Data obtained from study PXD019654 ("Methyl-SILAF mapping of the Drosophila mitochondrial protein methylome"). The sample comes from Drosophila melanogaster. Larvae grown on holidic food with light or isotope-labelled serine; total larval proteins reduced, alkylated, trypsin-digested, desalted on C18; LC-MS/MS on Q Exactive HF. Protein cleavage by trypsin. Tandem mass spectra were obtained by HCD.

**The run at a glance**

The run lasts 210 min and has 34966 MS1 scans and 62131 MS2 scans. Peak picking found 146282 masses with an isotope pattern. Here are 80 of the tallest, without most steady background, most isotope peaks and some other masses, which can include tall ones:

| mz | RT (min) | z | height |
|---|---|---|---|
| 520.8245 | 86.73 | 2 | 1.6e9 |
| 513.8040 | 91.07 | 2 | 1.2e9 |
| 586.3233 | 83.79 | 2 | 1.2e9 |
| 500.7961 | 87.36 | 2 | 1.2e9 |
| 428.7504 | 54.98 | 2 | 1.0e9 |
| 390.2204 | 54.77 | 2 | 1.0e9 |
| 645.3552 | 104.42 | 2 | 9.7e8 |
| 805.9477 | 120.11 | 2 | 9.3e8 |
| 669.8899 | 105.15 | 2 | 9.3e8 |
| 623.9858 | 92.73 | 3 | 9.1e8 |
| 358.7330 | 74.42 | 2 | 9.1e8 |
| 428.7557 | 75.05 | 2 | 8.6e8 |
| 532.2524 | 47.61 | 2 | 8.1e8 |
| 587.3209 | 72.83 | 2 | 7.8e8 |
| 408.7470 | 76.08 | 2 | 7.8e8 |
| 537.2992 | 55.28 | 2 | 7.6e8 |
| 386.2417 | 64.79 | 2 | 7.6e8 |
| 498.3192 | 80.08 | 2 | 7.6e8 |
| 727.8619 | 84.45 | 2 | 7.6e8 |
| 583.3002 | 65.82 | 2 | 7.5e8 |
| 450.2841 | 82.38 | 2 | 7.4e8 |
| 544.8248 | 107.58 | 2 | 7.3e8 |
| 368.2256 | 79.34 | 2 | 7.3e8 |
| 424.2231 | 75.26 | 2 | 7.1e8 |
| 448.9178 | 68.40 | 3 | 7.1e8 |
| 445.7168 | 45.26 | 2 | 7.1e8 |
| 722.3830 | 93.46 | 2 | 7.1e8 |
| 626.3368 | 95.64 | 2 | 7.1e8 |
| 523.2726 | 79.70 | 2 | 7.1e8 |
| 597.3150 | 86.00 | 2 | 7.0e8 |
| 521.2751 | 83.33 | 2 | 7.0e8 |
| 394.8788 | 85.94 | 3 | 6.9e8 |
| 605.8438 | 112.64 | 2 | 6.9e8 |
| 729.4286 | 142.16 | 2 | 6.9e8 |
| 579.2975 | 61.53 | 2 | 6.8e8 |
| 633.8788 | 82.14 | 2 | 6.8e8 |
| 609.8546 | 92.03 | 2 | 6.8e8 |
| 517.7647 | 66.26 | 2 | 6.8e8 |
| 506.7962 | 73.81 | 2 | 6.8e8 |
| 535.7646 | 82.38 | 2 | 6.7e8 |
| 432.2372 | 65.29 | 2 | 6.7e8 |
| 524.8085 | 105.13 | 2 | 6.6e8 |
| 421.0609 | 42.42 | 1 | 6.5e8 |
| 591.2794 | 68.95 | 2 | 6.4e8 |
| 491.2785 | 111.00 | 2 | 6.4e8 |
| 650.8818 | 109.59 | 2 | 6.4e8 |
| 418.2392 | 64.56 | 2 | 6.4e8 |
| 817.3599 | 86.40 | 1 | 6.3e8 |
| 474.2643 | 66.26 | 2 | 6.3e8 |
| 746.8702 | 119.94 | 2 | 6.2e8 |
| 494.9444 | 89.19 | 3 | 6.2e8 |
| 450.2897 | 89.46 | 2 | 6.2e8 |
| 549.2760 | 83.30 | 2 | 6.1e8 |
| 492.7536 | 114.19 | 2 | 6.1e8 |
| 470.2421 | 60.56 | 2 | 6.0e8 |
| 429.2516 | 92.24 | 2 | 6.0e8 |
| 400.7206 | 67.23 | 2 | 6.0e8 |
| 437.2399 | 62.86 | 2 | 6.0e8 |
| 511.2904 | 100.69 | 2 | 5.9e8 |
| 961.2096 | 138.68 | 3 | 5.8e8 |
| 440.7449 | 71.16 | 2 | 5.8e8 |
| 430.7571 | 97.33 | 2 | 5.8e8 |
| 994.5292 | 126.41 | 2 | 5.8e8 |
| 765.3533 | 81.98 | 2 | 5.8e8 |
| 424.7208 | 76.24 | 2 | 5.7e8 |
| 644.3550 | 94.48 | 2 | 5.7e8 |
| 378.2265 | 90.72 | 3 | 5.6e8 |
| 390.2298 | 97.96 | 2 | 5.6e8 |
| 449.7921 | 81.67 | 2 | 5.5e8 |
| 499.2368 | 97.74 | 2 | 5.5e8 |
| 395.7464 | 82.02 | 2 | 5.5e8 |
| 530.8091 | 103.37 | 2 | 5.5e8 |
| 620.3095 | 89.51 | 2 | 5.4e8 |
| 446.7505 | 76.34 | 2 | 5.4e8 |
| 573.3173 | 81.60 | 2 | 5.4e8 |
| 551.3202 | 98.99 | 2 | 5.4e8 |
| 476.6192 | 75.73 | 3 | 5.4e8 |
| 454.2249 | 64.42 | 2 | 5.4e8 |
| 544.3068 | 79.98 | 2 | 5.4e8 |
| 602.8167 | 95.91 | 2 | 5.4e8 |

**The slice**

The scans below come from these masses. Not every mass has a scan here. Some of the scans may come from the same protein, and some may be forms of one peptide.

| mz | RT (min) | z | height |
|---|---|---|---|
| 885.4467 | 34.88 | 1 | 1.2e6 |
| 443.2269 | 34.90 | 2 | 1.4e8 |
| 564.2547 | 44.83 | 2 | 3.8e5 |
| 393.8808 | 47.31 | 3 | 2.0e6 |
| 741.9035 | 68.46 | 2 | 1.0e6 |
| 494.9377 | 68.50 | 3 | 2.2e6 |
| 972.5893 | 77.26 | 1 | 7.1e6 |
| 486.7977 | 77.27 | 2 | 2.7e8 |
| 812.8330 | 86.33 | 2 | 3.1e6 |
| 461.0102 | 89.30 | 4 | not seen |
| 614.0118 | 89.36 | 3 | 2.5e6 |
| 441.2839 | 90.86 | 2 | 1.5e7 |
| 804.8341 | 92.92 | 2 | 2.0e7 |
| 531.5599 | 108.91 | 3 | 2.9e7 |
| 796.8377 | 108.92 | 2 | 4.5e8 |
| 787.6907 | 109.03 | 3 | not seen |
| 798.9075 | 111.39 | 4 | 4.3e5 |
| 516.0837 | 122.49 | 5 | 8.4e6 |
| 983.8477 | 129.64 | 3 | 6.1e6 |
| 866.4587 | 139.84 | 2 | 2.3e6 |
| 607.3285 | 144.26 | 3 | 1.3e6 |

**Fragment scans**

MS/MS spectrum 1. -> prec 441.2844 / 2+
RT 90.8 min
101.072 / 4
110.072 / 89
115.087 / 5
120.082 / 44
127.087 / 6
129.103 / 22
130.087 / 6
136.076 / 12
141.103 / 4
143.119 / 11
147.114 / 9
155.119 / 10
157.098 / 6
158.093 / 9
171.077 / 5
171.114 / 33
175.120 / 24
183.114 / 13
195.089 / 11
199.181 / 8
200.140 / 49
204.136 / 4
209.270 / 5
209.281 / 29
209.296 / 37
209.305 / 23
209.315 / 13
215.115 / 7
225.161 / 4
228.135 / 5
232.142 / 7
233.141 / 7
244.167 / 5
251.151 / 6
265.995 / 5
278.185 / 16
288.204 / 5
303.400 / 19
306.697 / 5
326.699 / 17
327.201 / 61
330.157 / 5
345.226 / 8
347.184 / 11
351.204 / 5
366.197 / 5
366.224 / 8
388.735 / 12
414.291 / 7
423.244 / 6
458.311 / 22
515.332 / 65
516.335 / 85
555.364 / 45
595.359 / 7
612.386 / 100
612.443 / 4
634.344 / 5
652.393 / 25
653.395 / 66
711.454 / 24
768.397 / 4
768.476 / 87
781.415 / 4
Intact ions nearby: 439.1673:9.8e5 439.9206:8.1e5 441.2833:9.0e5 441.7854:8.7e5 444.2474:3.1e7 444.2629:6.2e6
ID: IGVGPGILR - 99%
Labelled peaks: 143.119: a2+, 158.093: y1-NH3+, 171.114: b2+, 175.120: y1+, 278.185: y5++, 288.204: y2+, 306.697: y6++, 327.201: b4+, 458.311: y4+, 555.364: y5+, 595.359: y6-NH3+, 612.386: y6+, 711.454: y7+, 768.476: y8+

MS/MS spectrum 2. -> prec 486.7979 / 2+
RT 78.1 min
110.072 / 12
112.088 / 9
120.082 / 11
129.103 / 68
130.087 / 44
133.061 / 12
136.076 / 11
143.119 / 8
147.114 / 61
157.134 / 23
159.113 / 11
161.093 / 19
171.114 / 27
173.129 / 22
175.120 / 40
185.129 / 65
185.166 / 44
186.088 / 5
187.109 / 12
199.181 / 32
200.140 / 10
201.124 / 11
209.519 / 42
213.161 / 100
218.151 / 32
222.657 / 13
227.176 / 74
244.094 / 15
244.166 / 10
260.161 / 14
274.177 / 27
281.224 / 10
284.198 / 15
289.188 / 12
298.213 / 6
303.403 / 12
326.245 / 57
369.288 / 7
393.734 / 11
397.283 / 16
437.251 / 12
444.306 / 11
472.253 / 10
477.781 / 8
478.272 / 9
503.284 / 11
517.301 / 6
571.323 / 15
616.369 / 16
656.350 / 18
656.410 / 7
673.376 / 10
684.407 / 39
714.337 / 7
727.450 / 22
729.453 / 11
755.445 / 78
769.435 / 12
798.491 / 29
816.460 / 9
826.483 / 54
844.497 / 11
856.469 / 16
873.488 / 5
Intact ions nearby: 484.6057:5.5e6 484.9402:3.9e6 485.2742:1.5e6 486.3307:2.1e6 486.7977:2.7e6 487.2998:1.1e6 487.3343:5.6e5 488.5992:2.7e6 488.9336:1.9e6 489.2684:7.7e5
ID: SLRDVLAAK - 99%
Labelled peaks: 112.088: imm(R-NH3), 129.103: y1-H2O+, 130.087: y1-NH3+, 147.114: y1+, 173.129: a2+, 200.140: y2-H2O+, 201.124: b2+, 218.151: y2+, 284.198: internal VLA, 289.188: y3+, 472.253: b4+, 571.323: b5+, 616.369: y6+, 656.410: a6+, 684.407: b6+, 727.450: a7+, 755.445: b7+, 798.491: a8+, 826.483: b8+

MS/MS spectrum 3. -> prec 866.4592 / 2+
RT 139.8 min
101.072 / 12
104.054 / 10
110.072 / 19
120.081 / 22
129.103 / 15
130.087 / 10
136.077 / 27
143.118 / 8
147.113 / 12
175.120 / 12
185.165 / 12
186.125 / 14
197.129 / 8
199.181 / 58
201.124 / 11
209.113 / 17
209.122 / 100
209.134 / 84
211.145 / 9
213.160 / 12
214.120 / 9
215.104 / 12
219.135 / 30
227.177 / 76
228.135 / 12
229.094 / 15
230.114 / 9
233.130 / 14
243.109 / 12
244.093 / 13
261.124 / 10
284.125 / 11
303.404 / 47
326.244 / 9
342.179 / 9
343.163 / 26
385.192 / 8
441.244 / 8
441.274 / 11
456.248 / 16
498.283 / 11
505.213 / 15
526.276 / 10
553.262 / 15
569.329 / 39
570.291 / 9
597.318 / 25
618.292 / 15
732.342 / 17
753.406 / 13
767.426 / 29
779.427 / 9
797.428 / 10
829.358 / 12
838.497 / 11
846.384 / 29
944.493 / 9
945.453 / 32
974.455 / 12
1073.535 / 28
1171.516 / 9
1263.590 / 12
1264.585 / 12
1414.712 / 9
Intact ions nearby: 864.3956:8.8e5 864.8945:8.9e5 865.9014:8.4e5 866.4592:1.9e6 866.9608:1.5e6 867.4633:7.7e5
ID: LIVDQPMFELNNVLS - 99%
Labelled peaks: 101.072: imm(Q), 104.054: imm(M), 120.081: imm(F), 199.181: a2+, 201.124: y2-H2O+, 219.135: y2+, 227.177: b2+, 326.244: b3+, 342.179: internal LNN, 343.163: internal VDQ, 441.244: internal LNNV, 441.274: b4+, 456.248: internal IVDQ, 505.213: internal PMFE, 569.329: b5+, 732.342: internal PMFELN, 779.427: b7-H2O+, 797.428: b7+, 944.493: b8+, 1073.535: b9+, 1414.712: b12+

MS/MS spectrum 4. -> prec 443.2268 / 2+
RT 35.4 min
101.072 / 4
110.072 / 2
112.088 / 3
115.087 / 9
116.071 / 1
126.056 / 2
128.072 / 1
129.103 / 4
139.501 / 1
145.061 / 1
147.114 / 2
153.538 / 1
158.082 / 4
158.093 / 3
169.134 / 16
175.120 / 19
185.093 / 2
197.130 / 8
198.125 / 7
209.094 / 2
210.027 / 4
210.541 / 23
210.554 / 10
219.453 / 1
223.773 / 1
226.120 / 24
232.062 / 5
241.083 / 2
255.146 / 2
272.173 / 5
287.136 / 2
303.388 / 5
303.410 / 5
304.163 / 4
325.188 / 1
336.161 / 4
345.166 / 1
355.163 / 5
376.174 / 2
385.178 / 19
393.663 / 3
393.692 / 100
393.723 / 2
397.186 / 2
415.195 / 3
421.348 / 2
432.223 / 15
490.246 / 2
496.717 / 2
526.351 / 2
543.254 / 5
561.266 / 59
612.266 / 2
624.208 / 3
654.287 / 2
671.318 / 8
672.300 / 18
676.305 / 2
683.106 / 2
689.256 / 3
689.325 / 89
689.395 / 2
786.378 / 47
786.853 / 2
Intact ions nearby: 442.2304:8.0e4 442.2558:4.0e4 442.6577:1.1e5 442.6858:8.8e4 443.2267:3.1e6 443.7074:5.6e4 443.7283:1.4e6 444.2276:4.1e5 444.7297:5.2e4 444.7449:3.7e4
ID: VPQEQER - 99%
Labelled peaks: 101.072: imm(Q), 112.088: imm(R-NH3), 158.093: y1-NH3+, 169.134: a2+, 175.120: y1+, 197.130: b2+, 198.125: internal PQ-CO, 226.120: internal PQ, 287.136: y2-NH3+, 304.163: y2+, 325.188: b3+, 336.161: y5-H2O++, 345.166: y5++, 355.163: internal PQE, 385.178: y6-NH3++, 393.692: y6++, 415.195: y3-NH3+, 432.223: y3+, 543.254: y4-H2O+, 561.266: y4+, 612.266: internal PQEQE, 671.318: y5-H2O+, 672.300: y5-NH3+, 689.325: y5+, 786.378: y6+

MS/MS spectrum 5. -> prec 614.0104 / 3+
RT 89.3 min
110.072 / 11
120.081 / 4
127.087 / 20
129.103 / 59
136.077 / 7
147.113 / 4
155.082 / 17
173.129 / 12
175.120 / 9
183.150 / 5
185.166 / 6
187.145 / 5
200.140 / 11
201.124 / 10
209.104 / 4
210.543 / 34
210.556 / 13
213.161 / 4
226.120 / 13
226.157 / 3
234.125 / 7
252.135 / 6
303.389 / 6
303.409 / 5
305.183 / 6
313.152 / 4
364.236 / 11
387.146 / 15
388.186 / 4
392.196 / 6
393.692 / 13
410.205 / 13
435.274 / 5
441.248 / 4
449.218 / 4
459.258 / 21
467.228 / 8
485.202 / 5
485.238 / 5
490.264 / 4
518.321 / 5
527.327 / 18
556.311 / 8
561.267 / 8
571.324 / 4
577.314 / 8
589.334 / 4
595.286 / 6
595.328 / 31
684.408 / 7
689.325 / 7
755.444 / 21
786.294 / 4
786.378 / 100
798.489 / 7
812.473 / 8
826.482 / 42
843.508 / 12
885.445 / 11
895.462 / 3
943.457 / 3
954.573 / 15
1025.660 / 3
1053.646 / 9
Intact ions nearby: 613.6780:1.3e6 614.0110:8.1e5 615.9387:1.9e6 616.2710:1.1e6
ID: SLRDVLAAKVPQEQER selected as M+1 - 99%
Labelled peaks: 173.129: a2+, 175.120: y1+, 201.124: b2+, 393.692: y6++, 518.321: b10-H2O++, 527.327: b10++, 561.267: y4+, 571.324: b5+, 684.408: b6+, 689.325: y5+, 755.444: b7+, 786.378: y6+, 798.489: a8+, 826.482: b8+, 885.445: y7+, 954.573: b9+, 1053.646: b10+

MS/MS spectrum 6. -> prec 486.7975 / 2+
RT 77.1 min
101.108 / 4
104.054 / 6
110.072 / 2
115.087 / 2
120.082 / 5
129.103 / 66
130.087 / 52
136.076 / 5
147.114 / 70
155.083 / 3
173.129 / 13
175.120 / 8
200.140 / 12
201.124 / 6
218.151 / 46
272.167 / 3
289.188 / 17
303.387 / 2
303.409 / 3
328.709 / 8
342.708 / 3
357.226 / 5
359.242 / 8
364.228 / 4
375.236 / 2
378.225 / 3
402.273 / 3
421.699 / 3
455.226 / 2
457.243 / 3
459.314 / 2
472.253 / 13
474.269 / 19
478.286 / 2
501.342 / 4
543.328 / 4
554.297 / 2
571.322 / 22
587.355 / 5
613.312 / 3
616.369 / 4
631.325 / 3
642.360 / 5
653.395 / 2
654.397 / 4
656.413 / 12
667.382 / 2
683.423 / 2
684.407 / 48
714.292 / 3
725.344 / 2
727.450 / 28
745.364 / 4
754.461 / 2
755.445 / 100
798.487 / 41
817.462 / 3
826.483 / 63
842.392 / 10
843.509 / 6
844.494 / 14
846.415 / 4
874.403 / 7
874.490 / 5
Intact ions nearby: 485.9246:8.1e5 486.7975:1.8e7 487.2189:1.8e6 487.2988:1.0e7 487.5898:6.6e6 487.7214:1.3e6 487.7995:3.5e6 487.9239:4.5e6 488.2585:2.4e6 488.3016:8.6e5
The same precursor as scan 2. The peaks in common include scan 2's b5+, b6+, b7+, b8+, y1+, y2+, y3+ and y6+.
ID: SLRDVLAAK - 99%
Labelled peaks: 101.108: imm(K), 129.103: y1-H2O+, 130.087: y1-NH3+, 147.114: y1+, 173.129: a2+, 200.140: y2-H2O+, 201.124: b2+, 218.151: y2+, 289.188: y3+, 342.708: b6++, 357.226: b3+, 378.225: b7++, 402.273: y4+, 455.226: b4-NH3+, 472.253: b4+, 478.286: parent-NH3++, 501.342: y5+, 543.328: a5+, 554.297: b5-NH3+, 571.322: b5+, 616.369: y6+, 656.413: a6+, 667.382: b6-NH3+, 684.407: b6+, 727.450: a7+, 754.461: y7-H2O+, 755.445: b7+, 798.487: a8+, 826.483: b8+

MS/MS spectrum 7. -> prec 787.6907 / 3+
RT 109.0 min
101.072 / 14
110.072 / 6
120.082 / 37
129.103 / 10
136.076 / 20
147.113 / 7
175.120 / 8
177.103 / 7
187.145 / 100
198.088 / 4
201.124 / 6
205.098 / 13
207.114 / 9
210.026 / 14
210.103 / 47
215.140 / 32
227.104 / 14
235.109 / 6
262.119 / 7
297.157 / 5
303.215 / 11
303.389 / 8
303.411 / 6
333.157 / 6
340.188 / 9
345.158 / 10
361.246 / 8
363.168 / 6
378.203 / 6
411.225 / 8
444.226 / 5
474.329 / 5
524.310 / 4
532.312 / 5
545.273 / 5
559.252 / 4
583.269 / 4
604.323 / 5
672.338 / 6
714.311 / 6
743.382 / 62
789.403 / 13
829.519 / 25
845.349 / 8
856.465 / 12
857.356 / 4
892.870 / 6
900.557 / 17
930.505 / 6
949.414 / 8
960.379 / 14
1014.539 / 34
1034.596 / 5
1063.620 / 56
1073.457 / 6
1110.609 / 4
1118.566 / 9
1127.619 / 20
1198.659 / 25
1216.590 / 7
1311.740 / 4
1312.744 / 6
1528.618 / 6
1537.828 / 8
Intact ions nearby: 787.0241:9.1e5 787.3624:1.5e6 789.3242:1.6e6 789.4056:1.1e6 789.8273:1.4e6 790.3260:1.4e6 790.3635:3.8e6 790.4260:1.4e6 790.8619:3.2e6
ID: KQ(deam)HGATKM(ox)GETTIDMMYGGMR selected as M+1 - 75%; or KQHGATKM(ox)GETTIDMMYGGMR selected as M+2 - 10%
The extra dalton could be deamidation or an isotope peak.
Labelled peaks for the first candidate: 110.072: imm(H), 136.076: imm(Y), 175.120: y1+, 583.269: y5+, 714.311: y6+, 845.349: y7+, 960.379: y8+, 1073.457: y9+

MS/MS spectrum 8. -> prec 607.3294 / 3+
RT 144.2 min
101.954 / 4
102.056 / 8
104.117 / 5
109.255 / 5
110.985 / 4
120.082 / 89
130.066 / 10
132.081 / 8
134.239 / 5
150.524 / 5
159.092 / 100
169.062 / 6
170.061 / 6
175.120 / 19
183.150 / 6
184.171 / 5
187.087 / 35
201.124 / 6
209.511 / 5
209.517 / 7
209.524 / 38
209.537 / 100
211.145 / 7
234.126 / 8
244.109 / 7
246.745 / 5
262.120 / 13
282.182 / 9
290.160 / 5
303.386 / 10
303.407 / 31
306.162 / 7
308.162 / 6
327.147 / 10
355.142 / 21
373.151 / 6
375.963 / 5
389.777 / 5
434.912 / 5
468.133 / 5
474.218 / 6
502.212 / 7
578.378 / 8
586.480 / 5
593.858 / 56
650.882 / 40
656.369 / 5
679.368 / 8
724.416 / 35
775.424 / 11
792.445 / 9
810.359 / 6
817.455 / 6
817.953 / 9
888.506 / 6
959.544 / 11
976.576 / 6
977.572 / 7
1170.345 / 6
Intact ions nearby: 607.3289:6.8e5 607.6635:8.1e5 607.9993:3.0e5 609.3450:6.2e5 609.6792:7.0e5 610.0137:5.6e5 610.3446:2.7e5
ID: EGWFNPLALLSNFRR - 99%
Labelled peaks: 102.056: a1+, 120.082: imm(F), 159.092: imm(W), 169.062: b2-H2O+, 175.120: y1+, 183.150: internal PL-CO, 201.124: internal LS, 211.145: internal PL, 234.126: internal FN-CO, 244.109: internal GW, 262.120: internal FN, 282.182: internal PLA, 355.142: b3-H2O+, 373.151: b3+, 502.212: b4-H2O+, 593.858: y10++, 650.882: y11++, 679.368: y5+, 724.416: y12++, 775.424: y6-NH3+, 792.445: y6+, 817.455: y13++, 817.953: y13++ 13C, 888.506: y7-NH3+, 959.544: y8-NH3+, 976.576: y8+, 977.572: y8+ 13C

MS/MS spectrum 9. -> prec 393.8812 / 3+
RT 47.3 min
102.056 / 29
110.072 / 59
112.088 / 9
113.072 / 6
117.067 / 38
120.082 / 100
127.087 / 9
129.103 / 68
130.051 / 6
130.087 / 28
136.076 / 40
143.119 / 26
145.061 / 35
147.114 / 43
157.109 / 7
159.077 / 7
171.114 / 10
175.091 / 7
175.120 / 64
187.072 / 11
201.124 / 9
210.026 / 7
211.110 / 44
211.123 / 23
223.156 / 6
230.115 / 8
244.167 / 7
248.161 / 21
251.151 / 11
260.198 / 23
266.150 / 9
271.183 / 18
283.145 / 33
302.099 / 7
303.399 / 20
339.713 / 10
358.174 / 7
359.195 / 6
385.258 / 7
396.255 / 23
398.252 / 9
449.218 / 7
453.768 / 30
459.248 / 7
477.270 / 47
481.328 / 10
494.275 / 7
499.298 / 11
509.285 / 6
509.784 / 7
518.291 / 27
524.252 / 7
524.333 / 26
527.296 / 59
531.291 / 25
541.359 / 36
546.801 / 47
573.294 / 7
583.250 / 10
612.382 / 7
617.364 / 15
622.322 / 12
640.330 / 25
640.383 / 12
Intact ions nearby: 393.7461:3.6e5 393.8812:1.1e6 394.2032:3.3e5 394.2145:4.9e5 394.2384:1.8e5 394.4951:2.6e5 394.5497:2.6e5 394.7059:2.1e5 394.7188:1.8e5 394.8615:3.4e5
ID: SGEDLHPIRR - 99%
Labelled peaks: 102.056: imm(E), 110.072: imm(H), 112.088: imm(R-NH3), 117.067: a2+, 145.061: b2+, 157.109: y1-H2O+, 175.120: y1+, 271.183: y4++, 302.099: internal GED, 339.713: y5++, 396.255: y6++, 453.768: y7++, 509.285: y8-H2O++, 509.784: y8-H2O++ 13C, 518.291: y8++, 524.333: y4-NH3+, 541.359: y4+, 546.801: y9++

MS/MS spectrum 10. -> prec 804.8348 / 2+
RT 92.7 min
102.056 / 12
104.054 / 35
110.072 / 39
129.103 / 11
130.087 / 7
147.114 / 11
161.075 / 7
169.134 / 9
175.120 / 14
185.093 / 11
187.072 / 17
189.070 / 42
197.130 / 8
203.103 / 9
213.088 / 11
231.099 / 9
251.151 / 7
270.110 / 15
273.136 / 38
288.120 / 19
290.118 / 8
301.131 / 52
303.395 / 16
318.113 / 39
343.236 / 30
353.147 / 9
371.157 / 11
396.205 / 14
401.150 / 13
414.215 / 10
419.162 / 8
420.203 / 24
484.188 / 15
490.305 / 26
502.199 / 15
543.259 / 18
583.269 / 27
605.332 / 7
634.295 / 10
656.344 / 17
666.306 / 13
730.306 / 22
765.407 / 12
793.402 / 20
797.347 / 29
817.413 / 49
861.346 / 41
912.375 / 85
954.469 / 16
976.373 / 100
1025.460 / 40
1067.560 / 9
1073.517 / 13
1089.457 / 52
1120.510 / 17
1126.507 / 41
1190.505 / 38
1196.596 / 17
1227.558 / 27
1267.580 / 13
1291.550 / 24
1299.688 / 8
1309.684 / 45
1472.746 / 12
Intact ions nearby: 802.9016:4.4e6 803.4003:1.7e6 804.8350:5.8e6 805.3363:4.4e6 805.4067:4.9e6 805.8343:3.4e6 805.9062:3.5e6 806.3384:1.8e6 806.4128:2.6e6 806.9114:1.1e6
ID: MGETTIDMM(ox)YGGMR - 95%
Labelled peaks: 102.056: imm(E), 104.054: imm(M), 161.075: a2+, 175.120: y1+, 189.070: b2+, 270.110: internal GET-H2O, 288.120: internal GET, 290.118: a3+, 318.113: b3+, 401.150: b4-H2O+, 419.162: b4+, 420.203: y4+, 502.199: b5-H2O+, 583.269: y5+, 666.306: y6-CH4SO+, 730.306: y6+, 797.347: y7-CH4SO+, 861.346: y7+, 912.375: y8-CH4SO+, 976.373: y8+, 1025.460: y9-CH4SO+, 1089.457: y9+, 1126.507: y10-CH4SO+, 1190.505: y10+, 1227.558: y11-CH4SO+, 1291.550: y11+
Further peaks fit a co-eluting peptide: HYIELHPDDFPVK [z=2] - 147.114: y1+, 301.131: b2+, 343.236: y3+, 414.215: b3+, 490.305: y4+, 543.259: b4+, 605.332: y5+, 656.344: b5+, 793.402: b6+, 817.413: y7+, 954.469: y8+, 1067.560: y9+, 1120.510: b9+, 1196.596: y10+, 1267.580: b10+, 1309.684: y11+, 1472.746: y12+

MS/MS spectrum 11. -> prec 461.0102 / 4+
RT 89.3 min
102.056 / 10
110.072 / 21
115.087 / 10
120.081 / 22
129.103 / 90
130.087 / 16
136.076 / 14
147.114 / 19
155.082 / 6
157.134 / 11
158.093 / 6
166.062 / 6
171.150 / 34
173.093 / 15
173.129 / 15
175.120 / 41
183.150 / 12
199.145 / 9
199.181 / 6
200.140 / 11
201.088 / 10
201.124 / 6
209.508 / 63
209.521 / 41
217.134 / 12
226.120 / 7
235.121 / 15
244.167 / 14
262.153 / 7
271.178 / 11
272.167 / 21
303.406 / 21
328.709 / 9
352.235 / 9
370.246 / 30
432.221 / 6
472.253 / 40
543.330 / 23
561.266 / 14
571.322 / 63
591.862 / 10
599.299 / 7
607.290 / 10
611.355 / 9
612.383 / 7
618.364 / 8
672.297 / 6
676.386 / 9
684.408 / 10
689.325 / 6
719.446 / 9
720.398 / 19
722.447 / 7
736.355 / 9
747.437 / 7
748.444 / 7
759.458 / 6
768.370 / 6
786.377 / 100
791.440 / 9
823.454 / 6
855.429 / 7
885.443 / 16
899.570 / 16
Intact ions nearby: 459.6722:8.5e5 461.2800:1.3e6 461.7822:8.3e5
ID: SLRDVLAAKVPQEQER selected as M+2 - 99%
Labelled peaks: 102.056: imm(E), 158.093: y1-NH3+, 173.129: a2+, 175.120: y1+, 201.124: b2+, 271.178: internal AAK, 370.246: internal AAKV, 432.221: y3+, 472.253: b4+, 543.330: a5+, 561.266: y4+, 571.322: b5+, 672.297: y5-NH3+, 684.408: b6+, 689.325: y5+, 768.370: y6-H2O+, 786.377: y6+, 885.443: y7+

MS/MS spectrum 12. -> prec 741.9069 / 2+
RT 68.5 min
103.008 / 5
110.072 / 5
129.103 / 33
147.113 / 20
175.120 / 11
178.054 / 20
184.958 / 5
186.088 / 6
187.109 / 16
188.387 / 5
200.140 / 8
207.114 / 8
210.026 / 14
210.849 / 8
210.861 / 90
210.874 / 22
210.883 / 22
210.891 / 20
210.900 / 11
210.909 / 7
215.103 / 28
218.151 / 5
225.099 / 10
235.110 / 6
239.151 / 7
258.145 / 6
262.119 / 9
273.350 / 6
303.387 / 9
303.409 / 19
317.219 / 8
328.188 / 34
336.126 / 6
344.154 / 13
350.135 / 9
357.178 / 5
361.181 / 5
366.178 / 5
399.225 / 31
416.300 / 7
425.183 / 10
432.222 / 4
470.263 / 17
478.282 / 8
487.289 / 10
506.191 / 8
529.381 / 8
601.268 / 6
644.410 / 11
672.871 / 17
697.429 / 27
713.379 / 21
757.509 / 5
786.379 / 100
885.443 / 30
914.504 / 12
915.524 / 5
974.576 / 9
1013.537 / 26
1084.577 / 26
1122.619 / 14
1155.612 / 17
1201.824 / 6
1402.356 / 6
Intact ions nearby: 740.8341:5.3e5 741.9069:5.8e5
Relative to scan 4, the neutral mass is about 597.36 Da heavier. Recurring here: scan 4's y1+, y3+ and y6+.
ID: DVLAAKVPQEQER - 90%
Labelled peaks: 175.120: y1+, 187.109: a2+, 215.103: b2+, 328.188: b3+, 399.225: b4+, 432.222: y3+, 470.263: b5+, 697.429: b7+, 786.379: y6+, 885.443: y7+, 1013.537: y8+, 1084.577: y9+, 1155.612: y10+

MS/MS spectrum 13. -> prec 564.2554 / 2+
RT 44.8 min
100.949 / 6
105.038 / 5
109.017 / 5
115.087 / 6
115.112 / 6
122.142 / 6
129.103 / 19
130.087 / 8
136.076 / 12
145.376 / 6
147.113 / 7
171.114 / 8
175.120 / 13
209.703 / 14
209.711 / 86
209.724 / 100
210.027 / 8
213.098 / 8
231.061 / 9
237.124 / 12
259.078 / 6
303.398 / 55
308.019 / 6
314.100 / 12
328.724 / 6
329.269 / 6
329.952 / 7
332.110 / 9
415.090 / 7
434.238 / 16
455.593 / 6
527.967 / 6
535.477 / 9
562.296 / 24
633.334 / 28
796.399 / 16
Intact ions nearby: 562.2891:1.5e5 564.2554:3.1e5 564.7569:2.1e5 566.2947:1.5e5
ID: DDTYAQSATR - 99%
Labelled peaks: 136.076: imm(Y), 175.120: y1+, 231.061: b2+, 314.100: b3-H2O+, 332.110: b3+, 434.238: y4+, 562.296: y5+, 633.334: y6+, 796.399: y7+

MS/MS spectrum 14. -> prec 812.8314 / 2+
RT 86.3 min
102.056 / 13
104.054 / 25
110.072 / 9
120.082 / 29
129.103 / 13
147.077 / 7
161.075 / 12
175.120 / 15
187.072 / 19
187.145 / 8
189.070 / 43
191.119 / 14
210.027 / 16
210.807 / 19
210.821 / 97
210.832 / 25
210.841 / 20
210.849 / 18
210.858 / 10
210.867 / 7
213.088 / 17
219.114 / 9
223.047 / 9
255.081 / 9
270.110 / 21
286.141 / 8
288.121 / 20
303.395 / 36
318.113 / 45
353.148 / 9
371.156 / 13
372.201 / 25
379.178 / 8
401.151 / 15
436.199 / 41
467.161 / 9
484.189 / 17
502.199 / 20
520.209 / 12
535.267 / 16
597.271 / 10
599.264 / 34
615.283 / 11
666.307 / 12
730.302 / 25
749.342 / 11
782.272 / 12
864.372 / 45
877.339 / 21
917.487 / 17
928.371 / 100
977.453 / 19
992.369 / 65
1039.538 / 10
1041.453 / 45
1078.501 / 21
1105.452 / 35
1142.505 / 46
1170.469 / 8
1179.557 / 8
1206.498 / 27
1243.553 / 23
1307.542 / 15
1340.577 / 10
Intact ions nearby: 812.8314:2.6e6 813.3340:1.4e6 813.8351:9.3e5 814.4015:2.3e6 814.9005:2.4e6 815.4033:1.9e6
Against scan 10, this peptide measures about 15.99 Da heavier. The peaks in common include scan 10's b2+, b3+, y1+ and y6+. Shifted by that mass: scan 10's y4+ to 436.199, y5+ to 599.264, y7+ to 877.339, y8+ to 992.369, y9+ to 1105.452.
ID: MGETTIDM(ox)MYGGM(ox)R - 95%
Labelled peaks: 102.056: imm(E), 104.054: imm(M), 161.075: a2+, 175.120: y1+, 189.070: b2+, 270.110: internal GET-H2O, 288.121: internal GET, 318.113: b3+, 372.201: y4-CH4SO+, 379.178: y3+, 401.151: b4-H2O+, 436.199: y4+, 502.199: b5-H2O+, 520.209: b5+, 535.267: y5-CH4SO+, 599.264: y5+, 615.283: b6-H2O+, 666.307: y6-CH4SO+, 730.302: y6+, 877.339: y7+, 928.371: y8-CH4SO+, 992.369: y8+, 1041.453: y9-CH4SO+, 1105.452: y9+, 1142.505: y10-CH4SO+, 1206.498: y10+, 1243.553: y11-CH4SO+, 1307.542: y11+

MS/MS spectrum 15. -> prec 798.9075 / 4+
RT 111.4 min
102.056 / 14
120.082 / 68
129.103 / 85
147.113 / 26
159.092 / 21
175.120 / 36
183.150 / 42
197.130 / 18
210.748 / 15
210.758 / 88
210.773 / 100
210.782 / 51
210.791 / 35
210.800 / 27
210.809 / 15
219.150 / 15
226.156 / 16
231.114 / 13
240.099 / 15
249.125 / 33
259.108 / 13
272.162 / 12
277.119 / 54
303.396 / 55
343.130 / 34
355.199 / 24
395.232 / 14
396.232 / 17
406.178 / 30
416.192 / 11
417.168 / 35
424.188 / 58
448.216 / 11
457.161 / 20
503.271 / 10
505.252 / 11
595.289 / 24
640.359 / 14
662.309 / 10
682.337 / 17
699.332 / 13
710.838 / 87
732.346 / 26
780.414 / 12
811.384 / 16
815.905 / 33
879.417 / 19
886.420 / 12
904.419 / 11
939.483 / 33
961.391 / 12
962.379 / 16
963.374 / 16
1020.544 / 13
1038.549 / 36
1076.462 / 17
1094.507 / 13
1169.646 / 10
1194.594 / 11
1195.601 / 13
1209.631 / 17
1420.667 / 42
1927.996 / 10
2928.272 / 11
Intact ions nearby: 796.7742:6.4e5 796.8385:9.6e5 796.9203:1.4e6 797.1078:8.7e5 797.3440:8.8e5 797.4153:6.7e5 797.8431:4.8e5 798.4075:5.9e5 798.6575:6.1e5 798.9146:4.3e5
ID: EFFVPKEPETEKVPIPTQSQFHFSGER selected as M+2 - 90%
Labelled peaks: 102.056: a1+, 120.082: imm(F), 175.120: y1+, 249.125: a2+, 259.108: b2-H2O+, 277.119: b2+, 355.199: internal PKE, 406.178: b3-H2O+, 424.188: b3+, 448.216: y4+, 505.252: b4-H2O+, 595.289: y5+, 662.309: y11++, 710.838: y12++, 732.346: y6+, 815.905: y14++, 879.417: y7+, 1094.507: y9+, 1420.667: y12+

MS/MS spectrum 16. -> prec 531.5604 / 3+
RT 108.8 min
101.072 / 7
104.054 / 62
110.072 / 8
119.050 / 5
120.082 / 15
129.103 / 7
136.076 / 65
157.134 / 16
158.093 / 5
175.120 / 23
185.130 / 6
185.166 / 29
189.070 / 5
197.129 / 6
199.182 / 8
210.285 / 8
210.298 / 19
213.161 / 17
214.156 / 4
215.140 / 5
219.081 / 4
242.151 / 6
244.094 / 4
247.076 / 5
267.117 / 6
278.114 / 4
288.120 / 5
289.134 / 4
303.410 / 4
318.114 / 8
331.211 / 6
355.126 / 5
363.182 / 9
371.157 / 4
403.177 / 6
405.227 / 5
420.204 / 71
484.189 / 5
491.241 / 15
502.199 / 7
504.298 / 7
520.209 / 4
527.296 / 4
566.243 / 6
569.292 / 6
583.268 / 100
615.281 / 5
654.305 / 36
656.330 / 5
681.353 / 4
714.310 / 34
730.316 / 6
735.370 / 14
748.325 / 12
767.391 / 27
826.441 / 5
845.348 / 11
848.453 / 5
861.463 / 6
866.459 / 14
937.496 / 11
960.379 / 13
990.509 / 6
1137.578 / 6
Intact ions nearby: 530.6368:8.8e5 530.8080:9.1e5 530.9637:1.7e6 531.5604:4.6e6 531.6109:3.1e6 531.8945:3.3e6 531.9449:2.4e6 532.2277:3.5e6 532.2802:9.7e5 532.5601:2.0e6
Compared with scan 10, the neutral mass is about 16.00 Da lighter. Shared peaks include scan 10's b2+, b3+, y1+, y4+ and y5+. Moved by the same mass: that scan's y6+ to 714.310, y7+ to 845.348, y8+ to 960.379.
ID: MGETTIDMMYGGMR - 99%
Labelled peaks: 104.054: imm(M), 136.076: imm(Y), 158.093: y1-NH3+, 175.120: y1+, 189.070: b2+, 197.129: internal TI-H2O, 215.140: internal TI, 219.081: internal DM-CO, 247.076: internal DM, 278.114: internal YGG, 288.120: internal GET, 289.134: y2-NH3+, 318.114: b3+, 363.182: y3+, 403.177: y4-NH3+, 420.204: y4+, 502.199: b5-H2O+, 520.209: b5+, 566.243: y5-NH3+, 583.268: y5+, 615.281: b6-H2O+, 714.310: y6+, 730.316: b7-H2O+, 748.325: b7+, 845.348: y7+, 960.379: y8+

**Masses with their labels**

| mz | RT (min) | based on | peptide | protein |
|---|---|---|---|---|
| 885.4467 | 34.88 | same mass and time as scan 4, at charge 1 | VPQEQER | Cs1 |
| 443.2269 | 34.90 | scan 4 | VPQEQER | Cs1 |
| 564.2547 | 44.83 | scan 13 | DDTYAQSATR | l(2)37Bb |
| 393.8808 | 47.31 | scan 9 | SGEDLHPIRR | l(2)37Bb |
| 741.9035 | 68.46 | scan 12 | DVLAAKVPQEQER | Cs1 |
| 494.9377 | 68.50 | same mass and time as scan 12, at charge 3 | DVLAAKVPQEQER | Cs1 |
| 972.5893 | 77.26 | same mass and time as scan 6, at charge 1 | SLRDVLAAK | Cs1 |
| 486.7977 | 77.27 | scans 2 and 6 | SLRDVLAAK | Cs1 |
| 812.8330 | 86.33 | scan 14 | MGETTIDM(ox)MYGGM(ox)R | Cs1 |
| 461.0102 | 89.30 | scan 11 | SLRDVLAAKVPQEQER selected as M+2 | Cs1 |
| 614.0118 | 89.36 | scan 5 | SLRDVLAAKVPQEQER selected as M+1 | Cs1 |
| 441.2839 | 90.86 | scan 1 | IGVGPGILR | l(2)37Bb |
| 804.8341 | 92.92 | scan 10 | MGETTIDMM(ox)YGGMR | Cs1 |
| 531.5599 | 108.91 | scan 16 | MGETTIDMMYGGMR | Cs1 |
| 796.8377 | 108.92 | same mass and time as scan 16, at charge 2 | MGETTIDMMYGGMR | Cs1 |
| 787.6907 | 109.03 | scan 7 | KQ(deam)HGATKM(ox)GETTIDMMYGGMR selected as M+1 (uncertain) | Cs1 |
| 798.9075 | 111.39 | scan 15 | EFFVPKEPETEKVPIPTQSQFHFSGER selected as M+2 | l(2)37Bb |
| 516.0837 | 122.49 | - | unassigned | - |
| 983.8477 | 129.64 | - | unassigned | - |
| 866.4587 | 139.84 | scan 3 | LIVDQPMFELNNVLS | l(2)37Bb |
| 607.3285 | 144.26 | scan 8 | EGWFNPLALLSNFRR | l(2)37Bb |

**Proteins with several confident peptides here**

- Scans 1, 3, 8, 9, 13 and 15: 6 peptides of FAD-dependent oxidoreductase domain-containing protein 1 homolog (l(2)37Bb, Q9VJ10). These scans cover residues 33-42, 56-82, 132-141, 243-257, 335-343 and 501-515 of its 515 residues.
- Scans 2, 4, 5, 6, 7, 10, 11, 12, 14 and 16: 6 peptides of Probable citrate synthase, mitochondrial (Cs1, Q9W401). These scans cover residues 33-48 and 54-74 of its 464 residues.